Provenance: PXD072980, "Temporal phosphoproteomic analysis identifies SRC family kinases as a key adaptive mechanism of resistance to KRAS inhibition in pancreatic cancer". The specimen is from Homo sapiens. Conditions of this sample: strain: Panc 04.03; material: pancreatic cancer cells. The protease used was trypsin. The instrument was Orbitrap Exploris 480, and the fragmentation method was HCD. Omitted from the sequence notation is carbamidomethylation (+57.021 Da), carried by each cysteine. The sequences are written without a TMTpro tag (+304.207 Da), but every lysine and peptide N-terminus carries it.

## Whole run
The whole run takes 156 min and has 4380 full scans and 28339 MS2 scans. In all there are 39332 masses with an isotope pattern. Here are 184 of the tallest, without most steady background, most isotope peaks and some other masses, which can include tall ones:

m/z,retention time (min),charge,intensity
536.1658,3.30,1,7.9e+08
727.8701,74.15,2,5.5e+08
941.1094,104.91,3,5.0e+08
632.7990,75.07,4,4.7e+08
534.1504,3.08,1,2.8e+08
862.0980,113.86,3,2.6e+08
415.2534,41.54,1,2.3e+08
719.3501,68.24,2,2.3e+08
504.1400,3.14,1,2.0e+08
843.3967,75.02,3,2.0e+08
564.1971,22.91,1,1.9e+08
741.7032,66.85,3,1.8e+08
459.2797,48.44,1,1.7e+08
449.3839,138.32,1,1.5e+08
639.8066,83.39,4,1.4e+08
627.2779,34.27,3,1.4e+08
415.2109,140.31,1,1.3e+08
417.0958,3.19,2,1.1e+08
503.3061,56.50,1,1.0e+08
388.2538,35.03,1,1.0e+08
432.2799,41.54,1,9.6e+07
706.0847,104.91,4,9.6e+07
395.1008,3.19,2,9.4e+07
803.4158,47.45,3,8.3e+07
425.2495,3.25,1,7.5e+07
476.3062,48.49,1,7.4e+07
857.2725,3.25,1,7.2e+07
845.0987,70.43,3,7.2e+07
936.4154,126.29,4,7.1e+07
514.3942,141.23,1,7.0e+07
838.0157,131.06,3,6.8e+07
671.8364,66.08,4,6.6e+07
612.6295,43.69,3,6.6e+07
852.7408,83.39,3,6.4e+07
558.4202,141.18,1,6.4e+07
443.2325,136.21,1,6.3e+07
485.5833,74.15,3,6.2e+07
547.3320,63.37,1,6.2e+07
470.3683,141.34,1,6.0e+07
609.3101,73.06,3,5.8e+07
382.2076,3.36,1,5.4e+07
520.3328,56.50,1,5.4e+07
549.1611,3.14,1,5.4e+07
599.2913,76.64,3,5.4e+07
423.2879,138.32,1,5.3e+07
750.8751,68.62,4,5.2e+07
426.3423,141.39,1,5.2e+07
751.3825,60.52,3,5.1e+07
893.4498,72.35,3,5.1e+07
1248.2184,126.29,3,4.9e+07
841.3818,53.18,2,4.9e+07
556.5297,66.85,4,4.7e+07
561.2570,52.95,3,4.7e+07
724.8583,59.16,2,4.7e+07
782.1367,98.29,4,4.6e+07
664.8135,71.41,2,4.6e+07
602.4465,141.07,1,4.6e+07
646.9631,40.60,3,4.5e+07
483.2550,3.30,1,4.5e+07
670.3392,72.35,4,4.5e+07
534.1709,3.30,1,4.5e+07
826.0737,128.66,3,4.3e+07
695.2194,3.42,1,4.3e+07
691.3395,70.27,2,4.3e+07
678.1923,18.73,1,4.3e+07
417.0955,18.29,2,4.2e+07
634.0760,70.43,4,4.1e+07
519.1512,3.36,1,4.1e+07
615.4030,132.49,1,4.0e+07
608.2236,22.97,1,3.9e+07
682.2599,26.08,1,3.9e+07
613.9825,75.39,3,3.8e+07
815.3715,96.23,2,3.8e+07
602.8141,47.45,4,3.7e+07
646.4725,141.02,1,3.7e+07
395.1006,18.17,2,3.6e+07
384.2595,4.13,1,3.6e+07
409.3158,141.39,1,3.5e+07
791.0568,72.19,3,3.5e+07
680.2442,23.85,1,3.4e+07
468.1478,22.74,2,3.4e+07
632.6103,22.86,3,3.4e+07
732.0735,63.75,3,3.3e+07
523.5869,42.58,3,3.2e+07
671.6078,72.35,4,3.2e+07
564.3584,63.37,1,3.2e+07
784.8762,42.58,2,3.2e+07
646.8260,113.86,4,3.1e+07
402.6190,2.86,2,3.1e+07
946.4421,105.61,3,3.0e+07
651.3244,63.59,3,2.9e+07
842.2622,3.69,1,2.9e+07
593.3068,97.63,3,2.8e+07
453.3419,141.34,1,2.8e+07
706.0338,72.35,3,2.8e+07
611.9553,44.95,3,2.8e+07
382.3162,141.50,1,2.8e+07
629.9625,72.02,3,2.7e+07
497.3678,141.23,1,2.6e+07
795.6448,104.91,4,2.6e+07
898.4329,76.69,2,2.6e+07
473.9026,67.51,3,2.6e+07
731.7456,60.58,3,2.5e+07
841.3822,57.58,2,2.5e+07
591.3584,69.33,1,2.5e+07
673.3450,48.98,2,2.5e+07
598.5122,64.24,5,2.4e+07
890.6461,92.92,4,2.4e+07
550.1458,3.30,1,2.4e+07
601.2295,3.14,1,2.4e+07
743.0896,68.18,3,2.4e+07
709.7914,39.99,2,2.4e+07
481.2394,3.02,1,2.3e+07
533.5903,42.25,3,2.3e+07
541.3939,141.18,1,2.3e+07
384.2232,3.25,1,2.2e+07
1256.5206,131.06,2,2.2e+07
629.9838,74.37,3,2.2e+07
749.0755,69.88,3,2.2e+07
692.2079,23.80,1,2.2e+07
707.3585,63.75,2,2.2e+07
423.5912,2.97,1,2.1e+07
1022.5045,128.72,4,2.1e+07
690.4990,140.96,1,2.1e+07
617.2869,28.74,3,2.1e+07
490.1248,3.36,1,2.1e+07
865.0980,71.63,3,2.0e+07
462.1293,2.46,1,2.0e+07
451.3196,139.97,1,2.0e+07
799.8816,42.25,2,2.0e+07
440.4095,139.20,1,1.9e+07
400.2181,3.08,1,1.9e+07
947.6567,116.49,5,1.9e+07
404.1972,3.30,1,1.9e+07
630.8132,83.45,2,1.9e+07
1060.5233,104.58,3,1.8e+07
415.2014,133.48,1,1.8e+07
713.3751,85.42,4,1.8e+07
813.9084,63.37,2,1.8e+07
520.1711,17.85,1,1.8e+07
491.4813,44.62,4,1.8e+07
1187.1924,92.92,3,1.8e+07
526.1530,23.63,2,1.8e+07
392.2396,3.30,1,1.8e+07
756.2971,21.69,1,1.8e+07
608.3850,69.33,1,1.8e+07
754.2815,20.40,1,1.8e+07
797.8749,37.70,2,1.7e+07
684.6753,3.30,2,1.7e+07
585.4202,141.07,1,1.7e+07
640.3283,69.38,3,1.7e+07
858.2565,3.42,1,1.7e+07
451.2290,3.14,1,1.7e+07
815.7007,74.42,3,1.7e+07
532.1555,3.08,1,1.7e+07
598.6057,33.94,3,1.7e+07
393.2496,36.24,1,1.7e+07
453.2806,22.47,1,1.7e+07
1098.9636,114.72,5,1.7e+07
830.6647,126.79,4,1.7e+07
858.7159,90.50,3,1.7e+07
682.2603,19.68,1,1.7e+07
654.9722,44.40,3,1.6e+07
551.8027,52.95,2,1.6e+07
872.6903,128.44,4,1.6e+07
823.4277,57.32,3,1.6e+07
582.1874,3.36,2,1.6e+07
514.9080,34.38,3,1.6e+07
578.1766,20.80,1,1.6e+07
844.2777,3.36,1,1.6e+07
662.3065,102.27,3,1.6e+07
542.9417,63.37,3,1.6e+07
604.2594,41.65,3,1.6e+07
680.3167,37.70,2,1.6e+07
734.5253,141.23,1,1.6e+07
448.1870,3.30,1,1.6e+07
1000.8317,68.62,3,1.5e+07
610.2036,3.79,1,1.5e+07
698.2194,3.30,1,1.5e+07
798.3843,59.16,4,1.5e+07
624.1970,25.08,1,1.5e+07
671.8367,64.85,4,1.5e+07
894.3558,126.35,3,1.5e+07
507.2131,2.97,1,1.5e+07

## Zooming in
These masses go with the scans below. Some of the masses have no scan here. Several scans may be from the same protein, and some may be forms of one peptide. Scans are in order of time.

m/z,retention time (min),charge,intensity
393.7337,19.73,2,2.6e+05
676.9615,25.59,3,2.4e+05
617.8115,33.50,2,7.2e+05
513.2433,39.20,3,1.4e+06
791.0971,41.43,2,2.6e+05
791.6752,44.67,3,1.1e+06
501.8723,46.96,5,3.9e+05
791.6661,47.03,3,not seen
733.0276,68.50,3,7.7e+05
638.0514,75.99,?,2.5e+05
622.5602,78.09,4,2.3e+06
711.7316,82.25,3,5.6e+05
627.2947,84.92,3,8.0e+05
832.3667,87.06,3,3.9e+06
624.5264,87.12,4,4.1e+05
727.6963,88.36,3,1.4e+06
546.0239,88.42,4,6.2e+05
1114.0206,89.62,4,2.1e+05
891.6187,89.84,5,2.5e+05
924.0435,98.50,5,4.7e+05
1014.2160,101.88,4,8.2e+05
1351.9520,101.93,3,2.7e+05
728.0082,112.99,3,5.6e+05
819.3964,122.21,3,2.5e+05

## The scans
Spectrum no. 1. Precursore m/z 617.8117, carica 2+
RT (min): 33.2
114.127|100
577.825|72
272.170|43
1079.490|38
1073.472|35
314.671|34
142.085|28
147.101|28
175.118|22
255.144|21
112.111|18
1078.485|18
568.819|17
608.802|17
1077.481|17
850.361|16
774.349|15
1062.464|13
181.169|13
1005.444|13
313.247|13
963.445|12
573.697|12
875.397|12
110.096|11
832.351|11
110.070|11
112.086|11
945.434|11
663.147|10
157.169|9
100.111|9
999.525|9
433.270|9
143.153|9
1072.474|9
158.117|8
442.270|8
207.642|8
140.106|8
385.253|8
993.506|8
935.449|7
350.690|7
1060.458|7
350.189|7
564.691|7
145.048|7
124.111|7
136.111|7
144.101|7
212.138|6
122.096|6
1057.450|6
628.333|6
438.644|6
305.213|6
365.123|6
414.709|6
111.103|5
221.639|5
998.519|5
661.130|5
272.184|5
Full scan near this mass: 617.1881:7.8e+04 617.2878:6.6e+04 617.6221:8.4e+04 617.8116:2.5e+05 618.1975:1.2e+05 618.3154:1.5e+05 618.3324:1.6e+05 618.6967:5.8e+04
Peak assignments: 112.09 is Imm-R-NH3; 175.12 is y1+; 255.14 is y2-NH3+; 272.17 is y2+; 305.21 is tag ion; 385.25 is y3+; 433.27 is b1+; 568.82 is precursor-H3PO4++; 608.80 is precursor-H2O++; 832.35 is b4-H2O+; 850.36 is b4+; 935.45 is a5+; 945.43 is b5-H2O+; 963.45 is b5+
ID: QY[Phospho]SSLPR
Confidence in the match: 0.99
Other possibilities: none found
From: Partitioning defective 3 homolog (PARD3, Q8TEW0)

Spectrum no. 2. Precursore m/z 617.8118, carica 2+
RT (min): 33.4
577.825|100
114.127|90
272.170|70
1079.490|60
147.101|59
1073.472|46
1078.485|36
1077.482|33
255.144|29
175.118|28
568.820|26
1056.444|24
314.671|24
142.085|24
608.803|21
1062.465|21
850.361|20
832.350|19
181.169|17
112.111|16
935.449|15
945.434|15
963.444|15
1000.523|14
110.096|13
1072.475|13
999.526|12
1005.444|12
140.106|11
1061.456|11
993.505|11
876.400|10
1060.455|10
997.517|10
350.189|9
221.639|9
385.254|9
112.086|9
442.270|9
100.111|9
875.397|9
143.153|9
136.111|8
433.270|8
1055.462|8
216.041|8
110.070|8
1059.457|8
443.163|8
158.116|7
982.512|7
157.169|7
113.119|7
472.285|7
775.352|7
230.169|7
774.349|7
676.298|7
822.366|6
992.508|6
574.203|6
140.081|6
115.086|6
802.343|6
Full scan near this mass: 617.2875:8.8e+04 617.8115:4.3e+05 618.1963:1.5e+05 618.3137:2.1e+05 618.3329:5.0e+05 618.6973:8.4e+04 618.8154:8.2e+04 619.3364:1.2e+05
Same precursor as scan 1 and at about the same time. The peaks in common include that scan's b1+, b4+, b5+, y1+, y2+ and y3+.
Peak assignments: 112.09 is Imm-R-NH3; 175.12 is y1+; 216.04 is Imm-Y(ph); 255.14 is y2-NH3+; 272.17 is y2+; 385.25 is y3+; 433.27 is b1+; 472.29 is y4+; 568.82 is precursor-H3PO4++; 608.80 is precursor-H2O++; 676.30 is b2+; 802.34 is y6+; 822.37 is a4+; 832.35 is b4-H2O+; 850.36 is b4+; 935.45 is a5+; 945.43 is b5-H2O+; 963.44 is b5+
ID: QY[Phospho]SSLPR
Confidence in the match: 0.99
Other possibilities: none found
From: Partitioning defective 3 homolog (PARD3, Q8TEW0)

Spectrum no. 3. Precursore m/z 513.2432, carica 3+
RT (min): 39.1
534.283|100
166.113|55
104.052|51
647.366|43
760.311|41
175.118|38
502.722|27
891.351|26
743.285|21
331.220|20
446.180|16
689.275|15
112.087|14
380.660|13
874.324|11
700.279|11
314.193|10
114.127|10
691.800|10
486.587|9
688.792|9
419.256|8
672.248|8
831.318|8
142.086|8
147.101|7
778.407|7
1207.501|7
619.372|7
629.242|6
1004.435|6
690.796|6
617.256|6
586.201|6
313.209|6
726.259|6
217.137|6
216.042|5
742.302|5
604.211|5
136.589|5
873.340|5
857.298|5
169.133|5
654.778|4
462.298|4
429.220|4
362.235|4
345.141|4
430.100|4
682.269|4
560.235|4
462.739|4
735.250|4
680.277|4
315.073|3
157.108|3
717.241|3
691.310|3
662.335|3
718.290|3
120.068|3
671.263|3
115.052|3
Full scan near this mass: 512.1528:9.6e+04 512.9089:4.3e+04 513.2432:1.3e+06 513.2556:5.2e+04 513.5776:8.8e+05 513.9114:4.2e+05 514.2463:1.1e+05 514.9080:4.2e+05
Peak assignments: 104.05 is Imm-M; 112.09 is Imm-R-NH3; 157.11 is y1-H2O+; 166.11 is y2++; 175.12 is y1+; 216.04 is Imm-Y(ph); 313.21 is y2-H2O+; 314.19 is y2-NH3+; 315.07 is int. AY[Phospho]; 331.22 is y2+; 345.14 is y4++; 362.24 is b1+; 380.66 is y5++; 419.26 is b2+; 429.22 is y3-NH3+; 430.10 is int. AY[Phospho]D; 446.18 is y6++; 502.72 is y7++; 534.28 is b3+; 560.24 is y8++; 586.20 is int. AY[Phospho]DR; 619.37 is a4+; 647.37 is b4+; 671.26 is y4-H2O+; 672.25 is y4-NH3+; 689.28 is y4+; 742.30 is y5-H2O+; 743.29 is y5-NH3+; 760.31 is y5+; 778.41 is b5+; 873.34 is y6-H2O+; 874.32 is y6-NH3+; 891.35 is y6+; 1004.44 is y7+; 1207.50 is b8+
ID: GGDLMAY[Phospho]DRR
Confidence in the match: 0.99
Other possibilities: none found
From: Heterogeneous nuclear ribonucleoprotein K (HNRNPK, P61978)

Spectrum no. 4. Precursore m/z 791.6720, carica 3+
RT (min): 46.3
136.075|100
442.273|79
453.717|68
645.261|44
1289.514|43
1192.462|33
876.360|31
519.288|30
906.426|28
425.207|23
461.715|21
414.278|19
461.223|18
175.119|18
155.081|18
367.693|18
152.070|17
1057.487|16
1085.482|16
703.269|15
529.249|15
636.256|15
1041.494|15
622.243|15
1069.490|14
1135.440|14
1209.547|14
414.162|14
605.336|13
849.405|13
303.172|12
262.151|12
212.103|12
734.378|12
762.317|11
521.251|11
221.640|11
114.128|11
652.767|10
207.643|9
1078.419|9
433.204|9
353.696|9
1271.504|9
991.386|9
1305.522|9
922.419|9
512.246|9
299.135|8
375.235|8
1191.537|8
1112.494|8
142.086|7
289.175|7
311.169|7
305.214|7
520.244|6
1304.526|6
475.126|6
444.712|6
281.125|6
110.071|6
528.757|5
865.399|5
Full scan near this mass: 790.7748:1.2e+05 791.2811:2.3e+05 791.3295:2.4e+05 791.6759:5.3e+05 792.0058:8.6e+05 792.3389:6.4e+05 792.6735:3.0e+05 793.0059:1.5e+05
Peak assignments: -
ID: no confident match

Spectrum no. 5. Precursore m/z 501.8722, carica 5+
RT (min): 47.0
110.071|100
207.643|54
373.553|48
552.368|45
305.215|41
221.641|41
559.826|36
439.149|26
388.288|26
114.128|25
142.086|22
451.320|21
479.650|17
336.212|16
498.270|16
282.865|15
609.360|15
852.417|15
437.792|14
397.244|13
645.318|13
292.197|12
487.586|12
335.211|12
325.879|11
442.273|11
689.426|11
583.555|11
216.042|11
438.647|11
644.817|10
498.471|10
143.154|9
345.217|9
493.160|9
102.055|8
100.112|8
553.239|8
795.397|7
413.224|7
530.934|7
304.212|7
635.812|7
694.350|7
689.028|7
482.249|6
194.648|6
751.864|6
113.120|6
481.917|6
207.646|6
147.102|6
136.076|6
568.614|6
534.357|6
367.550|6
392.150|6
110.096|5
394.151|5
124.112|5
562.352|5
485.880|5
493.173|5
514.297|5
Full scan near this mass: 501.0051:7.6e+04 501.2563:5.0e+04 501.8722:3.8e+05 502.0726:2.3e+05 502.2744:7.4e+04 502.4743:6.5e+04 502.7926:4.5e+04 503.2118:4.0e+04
Peak assignments: 102.06 is Imm-E; 110.07 is Imm-H; 136.08 is Imm-Y; 216.04 is Imm-Y(ph); 221.64 is b1++; 292.20 is b2+++; 305.22 is tag ion; 335.21 is b3+++; 336.21 is y3-H2O++; 345.22 is y3++; 373.55 is b4+++; 437.79 is b2++; 442.27 is b1+; 451.32 is y1+; 487.59 is b6+++; 498.27 is precursor-H2O^5; 498.47 is precursor-NH3^5; 514.30 is y6-H2O++; 534.36 is y2-H2O+; 552.37 is y2+; 559.83 is b4++; 562.35 is int. KE; 568.61 is b8+++; 609.36 is b5++; 635.81 is y7-H2O++; 644.82 is y7++; 645.32 is y7++ isotope; 689.43 is y3+; 694.35 is y8++; 751.86 is y9++; 795.40 is b7++; 852.42 is b8++
ID: HKEDVY[Phospho]ENLHTK
Confidence in the match: 0.99
Other possibilities: none found
From: Tyrosine-protein phosphatase non-receptor type 6 (PTPN6, P29350)

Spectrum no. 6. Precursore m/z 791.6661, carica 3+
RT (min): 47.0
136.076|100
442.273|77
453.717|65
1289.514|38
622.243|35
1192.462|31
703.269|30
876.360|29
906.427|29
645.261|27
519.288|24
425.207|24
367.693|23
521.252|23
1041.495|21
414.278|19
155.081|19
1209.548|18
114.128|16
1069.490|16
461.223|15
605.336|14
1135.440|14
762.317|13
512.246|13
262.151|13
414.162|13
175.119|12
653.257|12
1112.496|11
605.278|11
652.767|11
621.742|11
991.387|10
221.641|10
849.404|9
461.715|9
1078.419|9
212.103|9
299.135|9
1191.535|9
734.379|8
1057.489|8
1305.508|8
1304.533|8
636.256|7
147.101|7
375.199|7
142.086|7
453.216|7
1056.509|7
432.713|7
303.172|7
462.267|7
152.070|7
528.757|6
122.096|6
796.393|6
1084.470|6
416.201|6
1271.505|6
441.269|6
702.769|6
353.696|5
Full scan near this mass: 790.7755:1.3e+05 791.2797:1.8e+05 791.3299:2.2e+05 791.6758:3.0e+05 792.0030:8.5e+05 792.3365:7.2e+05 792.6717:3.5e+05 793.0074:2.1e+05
Peak assignments: -
ID: none found

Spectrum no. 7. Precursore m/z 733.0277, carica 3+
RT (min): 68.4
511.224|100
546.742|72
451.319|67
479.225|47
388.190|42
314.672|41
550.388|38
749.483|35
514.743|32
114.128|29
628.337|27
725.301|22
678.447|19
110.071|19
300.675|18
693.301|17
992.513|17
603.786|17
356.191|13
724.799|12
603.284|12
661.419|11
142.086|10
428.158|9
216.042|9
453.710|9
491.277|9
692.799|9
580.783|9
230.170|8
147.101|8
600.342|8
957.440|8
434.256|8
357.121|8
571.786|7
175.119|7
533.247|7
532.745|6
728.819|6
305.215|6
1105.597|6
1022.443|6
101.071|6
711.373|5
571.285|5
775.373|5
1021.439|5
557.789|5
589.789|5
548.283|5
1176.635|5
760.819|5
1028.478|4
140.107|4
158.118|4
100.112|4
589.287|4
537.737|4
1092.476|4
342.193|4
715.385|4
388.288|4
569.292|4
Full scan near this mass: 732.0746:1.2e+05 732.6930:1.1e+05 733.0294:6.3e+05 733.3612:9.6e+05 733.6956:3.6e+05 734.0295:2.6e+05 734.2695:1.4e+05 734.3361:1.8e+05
Peak assignments: 101.07 is Imm-Q; 110.07 is Imm-H; 216.04 is Imm-Y(ph); 305.22 is tag ion; 314.67 is b3++; 357.12 is int. LY[Phospho]; 388.19 is b4++; 428.16 is int. ALY[Phospho]; 434.26 is b1+; 451.32 is y1+; 453.71 is b5++; 491.28 is b2+; 511.22 is b6++; 537.74 is b7-H2O++; 546.74 is b7++; 550.39 is y2+; 600.34 is a3+; 603.28 is b8++; 603.79 is b8++ isotope; 628.34 is b3+; 661.42 is y3-NH3+; 678.45 is y3+; 711.37 is b4-CH4SO+; 724.80 is b9++; 749.48 is y4+; 775.37 is b4+; 957.44 is b6-CH4SO+; 992.51 is y5+; 1021.44 is b6+; 1022.44 is b6+ isotope; 1028.48 is b7-CH4SO+; 1092.48 is b7+; 1105.60 is y6+; 1176.64 is y7+
ID: EGHM[Oxidation]MDALY[Phospho]AQVK
Confidence in the match: 0.99
Other possibilities: none found
From: Partitioning defective 3 homolog (PARD3, Q8TEW0)

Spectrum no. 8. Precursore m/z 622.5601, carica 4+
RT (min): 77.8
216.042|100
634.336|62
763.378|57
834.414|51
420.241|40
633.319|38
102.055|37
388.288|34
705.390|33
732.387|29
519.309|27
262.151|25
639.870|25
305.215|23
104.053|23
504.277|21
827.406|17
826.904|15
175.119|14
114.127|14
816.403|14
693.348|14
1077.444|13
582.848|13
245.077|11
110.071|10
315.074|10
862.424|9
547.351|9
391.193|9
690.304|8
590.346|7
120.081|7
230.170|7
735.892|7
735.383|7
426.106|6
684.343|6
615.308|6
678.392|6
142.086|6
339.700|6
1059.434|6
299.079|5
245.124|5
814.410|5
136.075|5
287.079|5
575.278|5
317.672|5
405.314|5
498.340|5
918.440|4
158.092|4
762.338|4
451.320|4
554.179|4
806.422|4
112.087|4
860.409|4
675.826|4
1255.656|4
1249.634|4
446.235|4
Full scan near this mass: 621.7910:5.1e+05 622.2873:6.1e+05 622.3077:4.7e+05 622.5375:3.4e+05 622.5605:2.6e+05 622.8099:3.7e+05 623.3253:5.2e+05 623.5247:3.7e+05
Peak assignments: 102.06 is Imm-E; 104.05 is Imm-M; 112.09 is Imm-R-NH3; 136.08 is Imm-Y; 158.09 is y1-NH3+; 175.12 is y1+; 216.04 is Imm-Y(ph); 245.08 is int. DE; 245.12 is y2-NH3+; 262.15 is y2+; 287.08 is int. AY[Phospho]-CO; 305.22 is tag ion; 315.07 is int. AY[Phospho]; 391.19 is y3+; 420.24 is b1+; 504.28 is y4+; 519.31 is b2+; 547.35 is int. NK; 582.85 is y7++; 615.31 is y5-H2O+; 633.32 is y5+; 634.34 is b3+; 639.87 is y8++; 678.39 is int. MNK; 705.39 is y9++; 732.39 is y6+; 735.38 is a4+; 763.38 is b4+; 806.42 is a5+; 816.40 is b5-H2O+; 826.90 is y10++; 827.41 is y10++ isotope; 834.41 is b5+; 862.42 is y11++; 918.44 is b10-H2O++; 1059.43 is b6-H2O+; 1077.44 is b6+
ID: DVDEAY[Phospho]MNKVELESR at M+1
Confidence in the match: 0.90
Other possibilities: none found
From: Keratin, type II cytoskeletal 8 (KRT8, P05787) (or a close relative)

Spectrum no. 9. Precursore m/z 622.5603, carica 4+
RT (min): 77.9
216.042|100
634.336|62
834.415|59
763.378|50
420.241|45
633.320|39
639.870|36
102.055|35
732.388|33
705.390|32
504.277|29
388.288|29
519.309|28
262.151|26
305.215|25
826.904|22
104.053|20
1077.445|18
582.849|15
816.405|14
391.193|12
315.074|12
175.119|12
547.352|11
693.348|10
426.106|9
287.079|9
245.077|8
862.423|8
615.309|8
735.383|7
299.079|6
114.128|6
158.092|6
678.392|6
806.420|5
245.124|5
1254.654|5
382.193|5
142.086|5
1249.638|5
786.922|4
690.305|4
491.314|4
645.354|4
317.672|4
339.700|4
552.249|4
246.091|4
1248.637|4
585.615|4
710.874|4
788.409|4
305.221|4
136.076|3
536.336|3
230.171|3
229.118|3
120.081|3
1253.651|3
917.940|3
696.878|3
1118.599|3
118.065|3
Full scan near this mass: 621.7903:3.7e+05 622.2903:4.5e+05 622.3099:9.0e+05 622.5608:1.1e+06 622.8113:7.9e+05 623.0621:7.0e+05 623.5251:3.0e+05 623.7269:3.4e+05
Peak assignments: 102.06 is Imm-E; 104.05 is Imm-M; 136.08 is Imm-Y; 158.09 is y1-NH3+; 175.12 is y1+; 216.04 is Imm-Y(ph); 229.12 is int. VE; 245.08 is int. DE; 245.12 is y2-NH3+; 246.09 is int. MN; 262.15 is y2+; 287.08 is int. AY[Phospho]-CO; 305.22 is tag ion; 315.07 is int. AY[Phospho]; 391.19 is y3+; 420.24 is b1+; 491.31 is a2+; 504.28 is y4+; 519.31 is b2+; 547.35 is int. NK; 582.85 is y7++; 615.31 is y5-H2O+; 633.32 is y5+; 634.34 is b3+; 639.87 is y8++; 678.39 is int. MNK; 696.88 is y9-NH3++; 705.39 is y9++; 732.39 is y6+; 735.38 is a4+; 763.38 is b4+; 806.42 is a5+; 816.41 is b5-H2O+; 826.90 is y10++; 834.42 is b5+; 862.42 is y11++; 917.94 is y12-H2O++; 1077.45 is b6+
ID: DVDEAY[Phospho]MNKVELESR at M+1
Confidence in the match: 0.90
Other possibilities: none found
From: Keratin, type II cytoskeletal 8 (KRT8, P05787) (or a close relative)

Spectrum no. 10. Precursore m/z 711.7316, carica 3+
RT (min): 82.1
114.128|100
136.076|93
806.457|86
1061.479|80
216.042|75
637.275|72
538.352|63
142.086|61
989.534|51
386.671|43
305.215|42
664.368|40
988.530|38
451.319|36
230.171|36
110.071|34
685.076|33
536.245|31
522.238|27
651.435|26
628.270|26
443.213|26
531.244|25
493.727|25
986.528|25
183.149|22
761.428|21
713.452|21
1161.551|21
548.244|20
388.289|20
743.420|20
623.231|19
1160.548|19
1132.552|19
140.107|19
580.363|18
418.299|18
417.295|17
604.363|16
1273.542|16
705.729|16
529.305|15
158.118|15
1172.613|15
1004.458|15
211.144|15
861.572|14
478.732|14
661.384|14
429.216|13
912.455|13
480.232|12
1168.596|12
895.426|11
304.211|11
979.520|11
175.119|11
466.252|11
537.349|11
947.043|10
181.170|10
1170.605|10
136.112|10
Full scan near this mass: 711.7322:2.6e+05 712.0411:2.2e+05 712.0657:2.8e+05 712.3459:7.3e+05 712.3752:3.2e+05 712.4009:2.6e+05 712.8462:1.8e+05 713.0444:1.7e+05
Peak assignments: 136.08 is Imm-Y; 216.04 is Imm-Y(ph); 305.22 is tag ion; 451.32 is y1+; 548.24 is b1+; 580.36 is y2+; 664.37 is b5++; 705.73 is precursor-H2O+++; 806.46 is y4+; 895.43 is b4+
ID: Y[Phospho]FSLKPEEK
Confidence in the match: 0.99
Other possibilities: none found
From: CD2-associated protein (CD2AP, Q9Y5K6)

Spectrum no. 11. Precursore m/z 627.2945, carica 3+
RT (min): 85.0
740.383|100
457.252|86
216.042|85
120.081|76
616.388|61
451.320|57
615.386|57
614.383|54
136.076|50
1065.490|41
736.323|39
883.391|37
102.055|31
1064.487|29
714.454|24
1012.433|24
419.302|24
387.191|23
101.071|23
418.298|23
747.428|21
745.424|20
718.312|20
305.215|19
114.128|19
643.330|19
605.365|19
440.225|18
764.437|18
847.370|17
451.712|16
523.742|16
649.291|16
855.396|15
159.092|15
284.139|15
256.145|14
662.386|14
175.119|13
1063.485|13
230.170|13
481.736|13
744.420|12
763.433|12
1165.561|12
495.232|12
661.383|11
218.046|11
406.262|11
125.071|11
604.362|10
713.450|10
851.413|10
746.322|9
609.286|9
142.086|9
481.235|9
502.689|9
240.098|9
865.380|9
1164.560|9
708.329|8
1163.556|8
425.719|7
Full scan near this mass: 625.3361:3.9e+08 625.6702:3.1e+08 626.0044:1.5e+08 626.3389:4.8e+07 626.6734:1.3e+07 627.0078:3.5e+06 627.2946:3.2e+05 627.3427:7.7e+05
Peak assignments: 101.07 is Imm-Q; 102.06 is Imm-E; 120.08 is Imm-F; 136.08 is Imm-Y; 159.09 is Imm-W; 175.12 is y1+; 216.04 is Imm-Y(ph); 305.22 is tag ion; 406.26 is b1+; 440.23 is y4-NH3+; 457.25 is y4+; 495.23 is int. PWPN; 643.33 is y5+; 649.29 is b2+; 708.33 is a3+; 718.31 is b3-H2O+; 736.32 is b3+; 740.38 is y6+; 851.41 is y7-NH3+; 855.40 is a4+; 865.38 is b4-H2O+; 883.39 is b4+; 1012.43 is b5+
ID: TY[Phospho]SFEQPWPNAR
Confidence in the match: 0.99
Other possibilities: none found
From: Partitioning defective 3 homolog (PARD3, Q8TEW0)

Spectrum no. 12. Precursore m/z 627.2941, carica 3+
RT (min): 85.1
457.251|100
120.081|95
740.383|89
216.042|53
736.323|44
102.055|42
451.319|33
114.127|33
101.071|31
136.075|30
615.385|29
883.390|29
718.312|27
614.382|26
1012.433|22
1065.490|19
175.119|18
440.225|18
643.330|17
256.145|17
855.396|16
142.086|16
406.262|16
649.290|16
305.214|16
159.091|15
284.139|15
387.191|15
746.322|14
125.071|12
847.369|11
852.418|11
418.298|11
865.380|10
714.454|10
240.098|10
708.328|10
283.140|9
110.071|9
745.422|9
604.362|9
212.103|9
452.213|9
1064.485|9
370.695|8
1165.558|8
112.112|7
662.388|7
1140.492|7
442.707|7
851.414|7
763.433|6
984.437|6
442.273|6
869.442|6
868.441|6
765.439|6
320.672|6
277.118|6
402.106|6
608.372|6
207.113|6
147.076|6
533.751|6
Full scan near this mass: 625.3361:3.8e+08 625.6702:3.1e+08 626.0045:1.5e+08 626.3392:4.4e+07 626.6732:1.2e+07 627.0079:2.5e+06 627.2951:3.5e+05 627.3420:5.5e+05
Same precursor as scan 11 and at about the same time. The peaks in common include scan 11's b2+, b3+, b4+, b5+, y1+, y4+, y5+ and y6+.
Peak assignments: 101.07 is Imm-Q; 102.06 is Imm-E; 120.08 is Imm-F; 136.08 is Imm-Y; 159.09 is Imm-W; 175.12 is y1+; 212.10 is int. PN; 216.04 is Imm-Y(ph); 256.15 is int. PW-CO; 277.12 is int. FE; 283.14 is int. PNA; 284.14 is int. PW; 305.21 is tag ion; 370.70 is y6++; 406.26 is b1+; 440.23 is y4-NH3+; 457.25 is y4+; 643.33 is y5+; 649.29 is b2+; 708.33 is a3+; 718.31 is b3-H2O+; 736.32 is b3+; 740.38 is y6+; 851.41 is y7-NH3+; 855.40 is a4+; 865.38 is b4-H2O+; 868.44 is y7+; 869.44 is y7+ isotope; 883.39 is b4+; 984.44 is a5+; 1012.43 is b5+; 1140.49 is b6+
ID: TY[Phospho]SFEQPWPNAR
Confidence in the match: 0.99
Other possibilities: none found
From: Partitioning defective 3 homolog (PARD3, Q8TEW0)

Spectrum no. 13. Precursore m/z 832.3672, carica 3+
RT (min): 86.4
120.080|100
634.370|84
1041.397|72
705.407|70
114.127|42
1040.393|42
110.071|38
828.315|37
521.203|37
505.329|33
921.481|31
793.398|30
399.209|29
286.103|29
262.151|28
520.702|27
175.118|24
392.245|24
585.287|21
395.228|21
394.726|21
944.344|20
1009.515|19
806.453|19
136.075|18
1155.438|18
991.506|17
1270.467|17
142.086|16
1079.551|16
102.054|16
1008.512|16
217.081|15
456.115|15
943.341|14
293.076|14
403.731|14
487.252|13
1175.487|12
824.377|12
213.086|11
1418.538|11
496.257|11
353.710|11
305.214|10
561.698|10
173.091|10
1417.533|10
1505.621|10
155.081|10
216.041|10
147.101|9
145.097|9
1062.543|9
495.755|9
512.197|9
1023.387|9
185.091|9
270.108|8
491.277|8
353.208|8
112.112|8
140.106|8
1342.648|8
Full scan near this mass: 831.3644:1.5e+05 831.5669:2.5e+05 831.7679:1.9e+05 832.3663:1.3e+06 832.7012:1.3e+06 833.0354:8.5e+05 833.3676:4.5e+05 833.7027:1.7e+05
Peak assignments: 102.05 is Imm-E; 110.07 is Imm-H; 120.08 is Imm-F; 136.08 is Imm-Y; 145.10 is int. AT-CO; 155.08 is int. AT-H2O; 173.09 is int. AT; 175.12 is y1+; 185.09 is int. PD-CO; 213.09 is int. PD; 216.04 is Imm-Y(ph); 217.08 is int. TD; 262.15 is y2+; 305.21 is tag ion; 392.25 is b1+; 399.21 is y3+; 456.12 is int. PDY[Phospho]; 505.33 is b2+; 520.70 is y7++; 585.29 is y4+; 634.37 is b3+; 705.41 is b4+; 806.45 is b5+; 828.32 is y5+; 921.48 is b6+; 943.34 is y6+; 1008.51 is b7+; 1009.52 is b7+ isotope; 1040.39 is y7+; 1079.55 is b8+
ID: SLEATDSAFDNPDY[Phospho]WHSR
Confidence in the match: 0.98
Other possibilities: none found
From: Receptor tyrosine-protein kinase erbB-3 (ERBB3, P21860)

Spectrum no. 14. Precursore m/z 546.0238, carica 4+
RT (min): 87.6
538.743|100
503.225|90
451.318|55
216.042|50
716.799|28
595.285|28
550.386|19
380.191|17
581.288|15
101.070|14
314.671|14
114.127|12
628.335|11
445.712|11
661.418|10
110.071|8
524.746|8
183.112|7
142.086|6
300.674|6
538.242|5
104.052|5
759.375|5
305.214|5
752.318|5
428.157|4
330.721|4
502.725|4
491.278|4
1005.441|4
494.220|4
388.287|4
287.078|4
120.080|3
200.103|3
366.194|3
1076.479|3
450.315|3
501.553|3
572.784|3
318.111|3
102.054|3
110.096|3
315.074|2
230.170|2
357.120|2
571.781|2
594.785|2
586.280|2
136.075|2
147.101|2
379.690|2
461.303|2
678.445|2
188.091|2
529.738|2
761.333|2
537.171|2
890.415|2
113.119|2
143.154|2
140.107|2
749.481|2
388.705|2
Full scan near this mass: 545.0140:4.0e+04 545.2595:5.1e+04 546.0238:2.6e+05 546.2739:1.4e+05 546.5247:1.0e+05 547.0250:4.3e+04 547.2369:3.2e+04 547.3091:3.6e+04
Relative to scan 7, this peptide measures about 16.00 Da lighter. Shared peaks include scan 7's b2+, b3+, b3++, y1+, y2+, y3+ and y4+. Shifted by that mass, divided by the ion's charge: that scan's b4+ to 759.38, b4++ to 380.19, b5++ to 445.71, b6+ to 1005.44, b6++ to 503.23.
Peak assignments: 101.07 is Imm-Q; 102.05 is Imm-E; 104.05 is Imm-M; 110.07 is Imm-H; 136.08 is Imm-Y; 200.10 is int. AQ; 216.04 is Imm-Y(ph); 287.08 is int. Y[Phospho]A-CO; 305.21 is tag ion; 314.67 is b3++; 315.07 is int. Y[Phospho]A; 318.11 is int. MDA; 357.12 is int. LY[Phospho]; 380.19 is b4++; 428.16 is int. ALY[Phospho]; 445.71 is b5++; 451.32 is y1+; 491.28 is b2+; 494.22 is b6-H2O++; 503.23 is b6++; 529.74 is b7-H2O++; 538.74 is b7++; 550.39 is y2+; 586.28 is b8-H2O++; 595.29 is b8++; 628.34 is b3+; 661.42 is y3-NH3+; 678.45 is y3+; 716.80 is b9++; 749.48 is y4+; 752.32 is b10++; 759.38 is b4+; 890.42 is b5+; 1005.44 is b6+; 1076.48 is b7+
ID: EGHMMDALY[Phospho]AQVK
Confidence in the match: 0.99
Other possibilities: none found
From: Partitioning defective 3 homolog (PARD3, Q8TEW0)

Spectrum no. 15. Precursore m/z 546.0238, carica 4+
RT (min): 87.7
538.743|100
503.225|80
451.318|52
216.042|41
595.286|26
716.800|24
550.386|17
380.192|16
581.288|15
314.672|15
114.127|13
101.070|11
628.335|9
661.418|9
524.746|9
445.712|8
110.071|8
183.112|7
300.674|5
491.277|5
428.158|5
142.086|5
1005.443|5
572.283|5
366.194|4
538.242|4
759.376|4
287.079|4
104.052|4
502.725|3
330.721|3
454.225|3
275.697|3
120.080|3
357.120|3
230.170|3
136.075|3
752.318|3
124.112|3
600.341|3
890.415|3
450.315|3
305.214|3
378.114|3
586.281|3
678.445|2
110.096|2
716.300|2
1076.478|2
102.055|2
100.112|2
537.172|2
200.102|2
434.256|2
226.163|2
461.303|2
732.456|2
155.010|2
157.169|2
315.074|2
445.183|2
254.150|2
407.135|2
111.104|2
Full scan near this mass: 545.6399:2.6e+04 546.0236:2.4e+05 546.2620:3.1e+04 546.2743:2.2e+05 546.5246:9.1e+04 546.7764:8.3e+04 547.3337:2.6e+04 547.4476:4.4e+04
Same precursor as scan 14 and at about the same time. Recurring here: scan 14's b7+, b7++, b8++, b9++, b10++, y1+, y2+ and y3+.
Peak assignments: 101.07 is Imm-Q; 102.06 is Imm-E; 104.05 is Imm-M; 110.07 is Imm-H; 136.08 is Imm-Y; 200.10 is int. AQ; 216.04 is Imm-Y(ph); 226.16 is y1++; 275.70 is y2++; 287.08 is int. Y[Phospho]A-CO; 305.21 is tag ion; 314.67 is b3++; 315.07 is int. Y[Phospho]A; 357.12 is int. LY[Phospho]; 378.11 is int. MMD; 380.19 is b4++; 428.16 is int. ALY[Phospho]; 434.26 is b1+; 445.71 is b5++; 451.32 is y1+; 491.28 is b2+; 503.23 is b6++; 538.74 is b7++; 550.39 is y2+; 586.28 is b8-H2O++; 595.29 is b8++; 600.34 is a3+; 628.34 is b3+; 661.42 is y3-NH3+; 678.45 is y3+; 716.80 is b9++; 732.46 is y4-NH3+; 752.32 is b10++; 759.38 is b4+; 890.42 is b5+; 1005.44 is b6+; 1076.48 is b7+
ID: EGHMMDALY[Phospho]AQVK
Confidence in the match: 0.99
Other possibilities: none found
From: Partitioning defective 3 homolog (PARD3, Q8TEW0)

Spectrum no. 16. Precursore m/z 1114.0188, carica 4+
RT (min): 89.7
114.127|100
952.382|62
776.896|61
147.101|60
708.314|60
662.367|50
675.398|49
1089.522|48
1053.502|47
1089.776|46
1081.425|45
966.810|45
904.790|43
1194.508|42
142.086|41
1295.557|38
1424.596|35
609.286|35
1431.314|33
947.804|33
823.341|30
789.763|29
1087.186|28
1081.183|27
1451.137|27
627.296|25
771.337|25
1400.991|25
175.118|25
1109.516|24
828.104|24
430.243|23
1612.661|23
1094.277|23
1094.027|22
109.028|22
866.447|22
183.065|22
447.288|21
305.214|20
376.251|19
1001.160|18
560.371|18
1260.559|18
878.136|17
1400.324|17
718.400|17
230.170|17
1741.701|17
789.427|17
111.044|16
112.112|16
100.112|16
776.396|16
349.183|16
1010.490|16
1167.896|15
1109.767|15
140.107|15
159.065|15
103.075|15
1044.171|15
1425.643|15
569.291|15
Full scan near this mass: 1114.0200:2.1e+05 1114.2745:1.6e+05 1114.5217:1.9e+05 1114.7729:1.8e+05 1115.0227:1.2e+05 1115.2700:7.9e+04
Peak assignments: 175.12 is y1+; 305.21 is tag ion; 349.18 is y3+; 376.25 is b1+; 447.29 is b2+; 560.37 is b3+; 662.37 is b9+++; 675.40 is b4+; 708.31 is y6+; 718.40 is b11+++; 776.90 is b8++; 789.76 is b13+++; 823.34 is y7+; 828.10 is b14+++; 866.45 is b15+++; 904.79 is b16+++; 947.80 is b17+++; 952.38 is y8+; 966.81 is b18+++; 1010.49 is b19+++; 1053.50 is b20+++; 1081.43 is y9+; 1087.19 is b21+++; 1089.52 is precursor-H3PO4++++; 1089.78 is precursor-H3PO4++++ isotope; 1109.52 is precursor-H2O++++; 1109.77 is precursor-NH3++++; 1167.90 is b23+++; 1194.51 is y10+; 1295.56 is y11+; 1424.60 is y12+; 1451.14 is y23++; 1612.66 is y14+; 1741.70 is y15+
ID: AAIDKS[Phospho]YDKPAVDDDDEGMETLEEDTEESSR
Confidence in the match: 0.60
Other possibilities: AAIDKSY[Phospho]DKPAVDDDDEGMETLEEDTEESSR 0.40
Same sequence; the site is what is uncertain.
From: Partitioning defective 3 homolog (PARD3, Q8TEW0)

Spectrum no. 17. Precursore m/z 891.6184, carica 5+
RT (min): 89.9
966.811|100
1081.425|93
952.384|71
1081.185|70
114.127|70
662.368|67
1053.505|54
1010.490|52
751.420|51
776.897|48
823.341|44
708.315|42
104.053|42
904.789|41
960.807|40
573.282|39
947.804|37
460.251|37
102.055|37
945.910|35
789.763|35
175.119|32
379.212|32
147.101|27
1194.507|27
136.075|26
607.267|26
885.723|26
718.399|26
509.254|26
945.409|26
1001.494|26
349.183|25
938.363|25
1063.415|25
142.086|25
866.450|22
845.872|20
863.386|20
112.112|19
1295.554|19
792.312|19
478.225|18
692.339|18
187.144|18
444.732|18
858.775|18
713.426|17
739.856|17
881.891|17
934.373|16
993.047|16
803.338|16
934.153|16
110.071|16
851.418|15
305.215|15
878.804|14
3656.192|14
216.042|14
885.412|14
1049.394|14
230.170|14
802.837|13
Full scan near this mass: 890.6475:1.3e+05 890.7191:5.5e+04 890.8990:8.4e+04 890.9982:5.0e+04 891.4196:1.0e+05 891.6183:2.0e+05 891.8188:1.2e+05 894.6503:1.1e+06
Peak assignments: 102.06 is Imm-E; 104.05 is Imm-M; 136.08 is Imm-Y; 175.12 is y1+; 216.04 is Imm-Y(ph); 305.22 is tag ion; 349.18 is y3+; 478.23 is y4+; 607.27 is y5+; 662.37 is b9+++; 708.32 is y6+; 718.40 is b11+++; 751.42 is b12+++; 776.90 is b8++; 789.76 is b13+++; 823.34 is y7+; 866.45 is b15+++; 904.79 is b16+++; 934.37 is y8-H2O+; 947.80 is b17+++; 952.38 is y8+; 966.81 is b18+++; 993.05 is b9++; 1010.49 is b19+++; 1053.51 is b20+++; 1063.42 is y9-H2O+; 1081.43 is y9+; 1194.51 is y10+; 1295.55 is y11+
ID: AAIDKSY[Phospho]DKPAVDDDDEGMETLEEDTEESSR at M+1
Confidence in the match: 0.90
Other possibilities: AAIDKS[Phospho]YDKPAVDDDDEGMETLEEDTEESSR at M+1 0.10
Same sequence; the site is what is uncertain.
From: Partitioning defective 3 homolog (PARD3, Q8TEW0)

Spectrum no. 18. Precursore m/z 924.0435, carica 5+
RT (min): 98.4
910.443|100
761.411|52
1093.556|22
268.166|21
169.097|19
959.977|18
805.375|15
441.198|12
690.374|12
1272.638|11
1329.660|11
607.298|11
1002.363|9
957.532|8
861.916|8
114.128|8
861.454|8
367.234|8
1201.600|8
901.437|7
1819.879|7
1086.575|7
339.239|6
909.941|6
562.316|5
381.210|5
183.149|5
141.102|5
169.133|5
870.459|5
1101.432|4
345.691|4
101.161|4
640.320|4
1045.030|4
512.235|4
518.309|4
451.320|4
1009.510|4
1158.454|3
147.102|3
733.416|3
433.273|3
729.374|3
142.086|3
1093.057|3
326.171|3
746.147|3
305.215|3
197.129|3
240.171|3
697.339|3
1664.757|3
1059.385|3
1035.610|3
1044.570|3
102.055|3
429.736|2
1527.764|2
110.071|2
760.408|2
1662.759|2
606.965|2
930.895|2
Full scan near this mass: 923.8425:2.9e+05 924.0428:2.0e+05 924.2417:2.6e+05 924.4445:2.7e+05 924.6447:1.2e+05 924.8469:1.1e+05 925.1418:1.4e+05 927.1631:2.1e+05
Peak assignments: 102.06 is Imm-E; 141.10 is int. AP-CO; 169.10 is int. AP; 169.13 is int. PV-CO; 197.13 is int. PV; 268.17 is int. APV; 305.22 is tag ion; 326.17 is int. PVE; 367.23 is int. VPAV; 433.27 is b1+; 441.20 is int. PVED; 451.32 is y1+; 512.24 is int. PVEDA; 518.31 is y6++; 562.32 is b2+; 607.30 is y12+++; 640.32 is y13+++; 690.37 is b3+; 697.34 is y8++; 729.37 is y16+++; 733.42 is a4+; 761.41 is b4+; 805.38 is y10++; 861.92 is y11++; 901.44 is y12-H2O++; 910.44 is y12++; 957.53 is b6+; 959.98 is y13++; 1009.51 is y14++; 1035.61 is y6+; 1045.03 is y15++; 1086.58 is b7+; 1093.56 is y16++; 1201.60 is b8+; 1272.64 is b9+; 1329.66 is b10+; 1527.76 is b12+; 1819.88 is y12+
ID: QEQAPVEDAGPTGANEDDSDVPAVVPLSEY[Phospho]DAVEREK at M+1
Confidence in the match: 0.95
Other possibilities: none found
From: A-kinase anchor protein 12 (AKAP12, Q02952)

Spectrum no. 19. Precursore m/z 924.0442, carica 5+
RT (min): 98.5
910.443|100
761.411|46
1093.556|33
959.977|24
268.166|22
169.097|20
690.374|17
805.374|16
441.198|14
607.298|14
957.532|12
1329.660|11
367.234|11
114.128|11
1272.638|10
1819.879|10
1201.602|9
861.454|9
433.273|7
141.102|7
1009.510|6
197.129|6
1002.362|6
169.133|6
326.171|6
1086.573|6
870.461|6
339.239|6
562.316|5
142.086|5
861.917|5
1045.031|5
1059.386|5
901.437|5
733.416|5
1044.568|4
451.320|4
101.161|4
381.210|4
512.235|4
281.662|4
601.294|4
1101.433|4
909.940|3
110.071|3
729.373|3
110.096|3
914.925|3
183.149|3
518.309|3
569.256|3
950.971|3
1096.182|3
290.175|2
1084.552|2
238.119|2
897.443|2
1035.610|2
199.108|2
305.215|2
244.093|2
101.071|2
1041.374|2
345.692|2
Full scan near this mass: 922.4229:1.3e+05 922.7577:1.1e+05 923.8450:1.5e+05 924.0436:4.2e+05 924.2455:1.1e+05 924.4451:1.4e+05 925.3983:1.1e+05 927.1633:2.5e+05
Peak assignments: 101.07 is Imm-Q; 141.10 is int. AP-CO; 169.10 is int. AP; 169.13 is int. PV-CO; 197.13 is int. PV; 199.11 is int. PT; 244.09 is int. NE; 268.17 is int. APV; 305.22 is tag ion; 326.17 is int. PVE; 367.23 is int. VPAV; 433.27 is b1+; 441.20 is int. PVED; 451.32 is y1+; 512.24 is int. PVEDA; 518.31 is y6++; 562.32 is b2+; 569.26 is int. PVEDAG; 607.30 is y12+++; 690.37 is b3+; 729.37 is y16+++; 733.42 is a4+; 761.41 is b4+; 805.37 is y10++; 861.92 is y11++; 901.44 is y12-H2O++; 910.44 is y12++; 950.97 is y13-H2O++; 957.53 is b6+; 959.98 is y13++; 1009.51 is y14++; 1035.61 is y6+; 1045.03 is y15++; 1084.55 is y16-H2O++; 1086.57 is b7+; 1093.56 is y16++; 1096.18 is y27+++; 1201.60 is b8+; 1272.64 is b9+; 1329.66 is b10+; 1819.88 is y12+
ID: QEQAPVEDAGPTGANEDDSDVPAVVPLSEY[Phospho]DAVEREK at M+1
Confidence in the match: 0.90
Other possibilities: QEQAPVEDAGPTGANEDDSDVPAVVPLS[Phospho]EYDAVEREK at M+1 0.10
Same sequence; the site is what is uncertain.
From: A-kinase anchor protein 12 (AKAP12, Q02952)

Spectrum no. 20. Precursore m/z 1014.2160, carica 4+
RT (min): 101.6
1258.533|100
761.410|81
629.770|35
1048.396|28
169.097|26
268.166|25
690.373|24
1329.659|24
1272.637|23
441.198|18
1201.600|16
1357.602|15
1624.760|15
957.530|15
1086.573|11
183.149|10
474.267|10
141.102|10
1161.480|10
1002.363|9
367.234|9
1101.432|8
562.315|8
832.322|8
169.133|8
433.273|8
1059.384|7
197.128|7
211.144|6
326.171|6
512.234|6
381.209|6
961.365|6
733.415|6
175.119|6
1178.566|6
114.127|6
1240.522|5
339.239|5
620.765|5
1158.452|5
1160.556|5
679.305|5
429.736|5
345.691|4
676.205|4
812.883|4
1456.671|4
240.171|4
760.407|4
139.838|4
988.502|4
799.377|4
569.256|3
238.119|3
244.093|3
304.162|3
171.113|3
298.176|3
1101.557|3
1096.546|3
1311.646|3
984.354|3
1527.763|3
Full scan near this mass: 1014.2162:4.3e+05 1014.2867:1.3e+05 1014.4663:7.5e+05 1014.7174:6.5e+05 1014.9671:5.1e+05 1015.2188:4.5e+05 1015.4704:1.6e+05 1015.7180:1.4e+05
Peak assignments: 141.10 is int. AP-CO; 169.10 is int. AP; 169.13 is int. PV-CO; 171.11 is int. AV; 175.12 is y1+; 183.15 is int. PL-CO; 197.13 is int. PV; 211.14 is int. PL; 244.09 is int. NE; 268.17 is int. APV; 298.18 is int. PLS; 304.16 is y2+; 326.17 is int. PVE; 367.23 is int. VPAV; 433.27 is b1+; 441.20 is int. PVED; 474.27 is y4+; 512.23 is int. PVEDA; 562.32 is b2+; 569.26 is int. PVEDAG; 620.77 is y10-H2O++; 629.77 is y10++; 679.31 is y11++; 690.37 is b3+; 733.42 is a4+; 761.41 is b4+; 812.88 is y14++; 832.32 is y6+; 957.53 is b6+; 961.37 is y7+; 1048.40 is y8+; 1086.57 is b7+; 1161.48 is y9+; 1201.60 is b8+; 1240.52 is y10-H2O+; 1258.53 is y10+; 1272.64 is b9+; 1311.65 is b10-H2O+; 1329.66 is b10+; 1357.60 is y11+; 1456.67 is y12+; 1527.76 is b12+; 1624.76 is y14+
ID: QEQAPVEDAGPTGANEDDSDVPAVVPLSEY[Phospho]DAVER
Confidence in the match: 0.99
Other possibilities: none found
From: A-kinase anchor protein 12 (AKAP12, Q02952)

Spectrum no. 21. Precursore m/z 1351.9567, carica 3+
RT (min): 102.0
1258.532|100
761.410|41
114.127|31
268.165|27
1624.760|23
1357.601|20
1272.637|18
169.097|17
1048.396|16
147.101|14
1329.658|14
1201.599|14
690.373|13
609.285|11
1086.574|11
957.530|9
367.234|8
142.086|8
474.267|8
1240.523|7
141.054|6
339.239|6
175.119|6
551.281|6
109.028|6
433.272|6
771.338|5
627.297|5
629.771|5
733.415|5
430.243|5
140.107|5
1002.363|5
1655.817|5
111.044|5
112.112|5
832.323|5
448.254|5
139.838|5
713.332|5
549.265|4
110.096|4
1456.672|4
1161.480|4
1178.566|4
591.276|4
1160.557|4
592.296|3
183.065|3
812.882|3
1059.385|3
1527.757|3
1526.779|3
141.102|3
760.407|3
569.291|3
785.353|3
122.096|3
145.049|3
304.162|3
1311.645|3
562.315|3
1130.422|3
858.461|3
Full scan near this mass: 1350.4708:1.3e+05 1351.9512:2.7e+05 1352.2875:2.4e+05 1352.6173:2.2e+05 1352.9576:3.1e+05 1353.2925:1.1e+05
The same neutral mass as scan 20, at another charge and at about the same time. The peaks in common include scan 20's y8+, y9+, y10+, y10++, y11+, y12+, y14+ and y14++.
Peak assignments: 141.10 is int. AP-CO; 169.10 is int. AP; 175.12 is y1+; 268.17 is int. APV; 304.16 is y2+; 367.23 is int. VPAV; 433.27 is b1+; 474.27 is y4+; 562.32 is b2+; 629.77 is y10++; 690.37 is b3+; 733.42 is a4+; 761.41 is b4+; 812.88 is y14++; 832.32 is y6+; 858.46 is b5+; 957.53 is b6+; 1048.40 is y8+; 1086.57 is b7+; 1161.48 is y9+; 1201.60 is b8+; 1240.52 is y10-H2O+; 1258.53 is y10+; 1272.64 is b9+; 1311.65 is b10-H2O+; 1329.66 is b10+; 1357.60 is y11+; 1456.67 is y12+; 1527.76 is b12+; 1624.76 is y14+; 1655.82 is b14+
ID: QEQAPVEDAGPTGANEDDSDVPAVVPLSEY[Phospho]DAVER
Confidence in the match: 0.99
Other possibilities: none found
From: A-kinase anchor protein 12 (AKAP12, Q02952)

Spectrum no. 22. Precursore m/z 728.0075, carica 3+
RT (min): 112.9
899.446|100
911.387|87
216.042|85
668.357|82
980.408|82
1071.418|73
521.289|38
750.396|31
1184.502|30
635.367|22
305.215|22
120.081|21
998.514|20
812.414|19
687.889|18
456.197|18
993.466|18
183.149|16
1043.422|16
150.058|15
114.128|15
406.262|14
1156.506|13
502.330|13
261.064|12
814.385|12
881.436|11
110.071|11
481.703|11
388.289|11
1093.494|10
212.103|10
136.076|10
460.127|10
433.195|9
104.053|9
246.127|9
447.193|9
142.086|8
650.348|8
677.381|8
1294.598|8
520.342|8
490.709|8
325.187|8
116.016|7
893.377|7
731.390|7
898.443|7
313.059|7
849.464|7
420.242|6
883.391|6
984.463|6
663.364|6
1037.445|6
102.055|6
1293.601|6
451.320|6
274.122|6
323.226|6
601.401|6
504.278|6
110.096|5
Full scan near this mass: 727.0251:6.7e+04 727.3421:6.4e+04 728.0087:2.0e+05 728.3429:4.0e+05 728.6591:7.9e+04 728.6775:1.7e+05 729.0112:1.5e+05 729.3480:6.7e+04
Peak assignments: 104.05 is Imm-M; 120.08 is Imm-F; 136.08 is Imm-Y; 150.06 is y1+; 216.04 is Imm-Y(ph); 246.13 is int. CL-CO; 274.12 is int. CL; 305.22 is tag ion; 406.26 is b1+; 502.33 is int. SK-H2O; 520.34 is int. SK; 521.29 is b2+; 635.37 is int. SKD; 650.35 is b3-H2O+; 663.36 is int. KDD; 668.36 is b3+; 750.40 is int. SKDD; 812.41 is y4+; 881.44 is y5-H2O+; 883.39 is a4+; 893.38 is b4-H2O+; 899.45 is y5+; 911.39 is b4+; 998.51 is y6+; 1043.42 is a5+; 1071.42 is b5+; 1156.51 is a6+; 1184.50 is b6+
ID: TDFY[Phospho]CLVSKDDM
Confidence in the match: 0.99
Other possibilities: none found
From: Single Ig IL-1-related receptor (SIGIRR, Q6IA17)

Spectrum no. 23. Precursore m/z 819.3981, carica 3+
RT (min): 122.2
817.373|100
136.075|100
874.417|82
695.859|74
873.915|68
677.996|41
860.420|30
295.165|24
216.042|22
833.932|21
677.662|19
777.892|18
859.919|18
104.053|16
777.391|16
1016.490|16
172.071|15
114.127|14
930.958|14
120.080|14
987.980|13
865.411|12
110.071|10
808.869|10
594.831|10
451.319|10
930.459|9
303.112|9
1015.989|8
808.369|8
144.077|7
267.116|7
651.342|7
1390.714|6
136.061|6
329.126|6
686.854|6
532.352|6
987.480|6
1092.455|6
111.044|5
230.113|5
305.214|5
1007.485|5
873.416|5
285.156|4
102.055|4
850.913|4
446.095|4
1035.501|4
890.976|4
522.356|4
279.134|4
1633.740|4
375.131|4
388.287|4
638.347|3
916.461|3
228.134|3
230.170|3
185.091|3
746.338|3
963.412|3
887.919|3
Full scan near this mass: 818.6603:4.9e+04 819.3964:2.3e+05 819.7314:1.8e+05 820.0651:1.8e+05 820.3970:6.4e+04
Peak assignments: 102.06 is Imm-E; 104.05 is Imm-M; 136.08 is Imm-Y; 144.08 is int. NG-CO; 172.07 is int. NG; 216.04 is Imm-Y(ph); 228.13 is int. IN; 285.16 is int. ING; 295.17 is y2+; 303.11 is int. NGM; 305.21 is tag ion; 446.10 is int. SDY[Phospho]; 532.35 is b2+; 594.83 is b8++; 638.35 is b9++; 686.85 is b10-H2O++; 695.86 is b10++; 808.37 is b11-H2O++; 808.87 is b11-H2O++ isotope; 817.37 is b11++; 865.41 is b12-NH3++; 873.92 is b12++; 874.42 is b12++ isotope; 930.46 is b13++; 930.96 is b13++ isotope; 987.48 is b14++; 987.98 is b14++ isotope; 1007.49 is b15-NH3++; 1015.99 is b15++; 1016.49 is b15++ isotope; 1390.71 is b10+; 1633.74 is b11+
ID: ARPITSEESDY[Phospho]LINGMYL
Confidence in the match: 0.99
Other possibilities: none found
From: Low-density lipoprotein receptor-related protein 11 (LRP11, Q86VZ4)

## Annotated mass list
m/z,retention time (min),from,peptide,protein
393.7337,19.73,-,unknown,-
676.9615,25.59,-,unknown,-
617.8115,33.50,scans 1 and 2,QY[Phospho]SSLPR,PARD3
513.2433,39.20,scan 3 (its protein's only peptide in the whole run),GGDLMAY[Phospho]DRR,HNRNPK (rests on one peptide)
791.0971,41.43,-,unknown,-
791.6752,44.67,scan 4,unknown,-
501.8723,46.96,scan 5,HKEDVY[Phospho]ENLHTK,PTPN6
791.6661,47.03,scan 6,unknown,-
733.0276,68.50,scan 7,EGHM[Oxidation]MDALY[Phospho]AQVK,PARD3
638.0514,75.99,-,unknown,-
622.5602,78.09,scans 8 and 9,DVDEAY[Phospho]MNKVELESR at M+1,KRT8 (or a close relative)
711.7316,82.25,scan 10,Y[Phospho]FSLKPEEK,CD2AP
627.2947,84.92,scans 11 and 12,TY[Phospho]SFEQPWPNAR,PARD3
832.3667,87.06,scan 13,SLEATDSAFDNPDY[Phospho]WHSR,ERBB3
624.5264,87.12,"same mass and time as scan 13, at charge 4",SLEATDSAFDNPDY[Phospho]WHSR,ERBB3
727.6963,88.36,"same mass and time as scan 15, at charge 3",EGHMMDALY[Phospho]AQVK,PARD3
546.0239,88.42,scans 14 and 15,EGHMMDALY[Phospho]AQVK,PARD3
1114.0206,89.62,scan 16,AAIDKS[Phospho]YDKPAVDDDDEGMETLEEDTEESSR (site uncertain),PARD3
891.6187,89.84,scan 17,AAIDKSY[Phospho]DKPAVDDDDEGMETLEEDTEESSR at M+1 (site uncertain),PARD3
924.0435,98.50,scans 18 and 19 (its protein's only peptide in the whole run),QEQAPVEDAGPTGANEDDSDVPAVVPLSEY[Phospho]DAVEREK at M+1,AKAP12 (rests on one peptide)
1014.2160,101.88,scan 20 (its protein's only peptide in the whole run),QEQAPVEDAGPTGANEDDSDVPAVVPLSEY[Phospho]DAVER,AKAP12 (rests on one peptide)
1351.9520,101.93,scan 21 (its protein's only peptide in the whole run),QEQAPVEDAGPTGANEDDSDVPAVVPLSEY[Phospho]DAVER,AKAP12 (rests on one peptide)
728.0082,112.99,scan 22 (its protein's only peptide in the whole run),TDFY[Phospho]CLVSKDDM,SIGIRR (rests on one peptide)
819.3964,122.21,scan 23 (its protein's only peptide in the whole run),ARPITSEESDY[Phospho]LINGMYL,LRP11 (rests on one peptide)

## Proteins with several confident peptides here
- Scans 1, 2, 7, 11, 12, 14, 15, 16 and 17: 4 peptides of Partitioning defective 3 homolog (PARD3, Q8TEW0). These scans cover residues 927-957, 1119-1131, 1176-1187 and 1220-1226 of its 1356 residues.
- Scans 18, 19, 20 and 21: 2 peptides of A-kinase anchor protein 12 (AKAP12, Q02952). These scans cover residues 823-859 of its 1782 residues.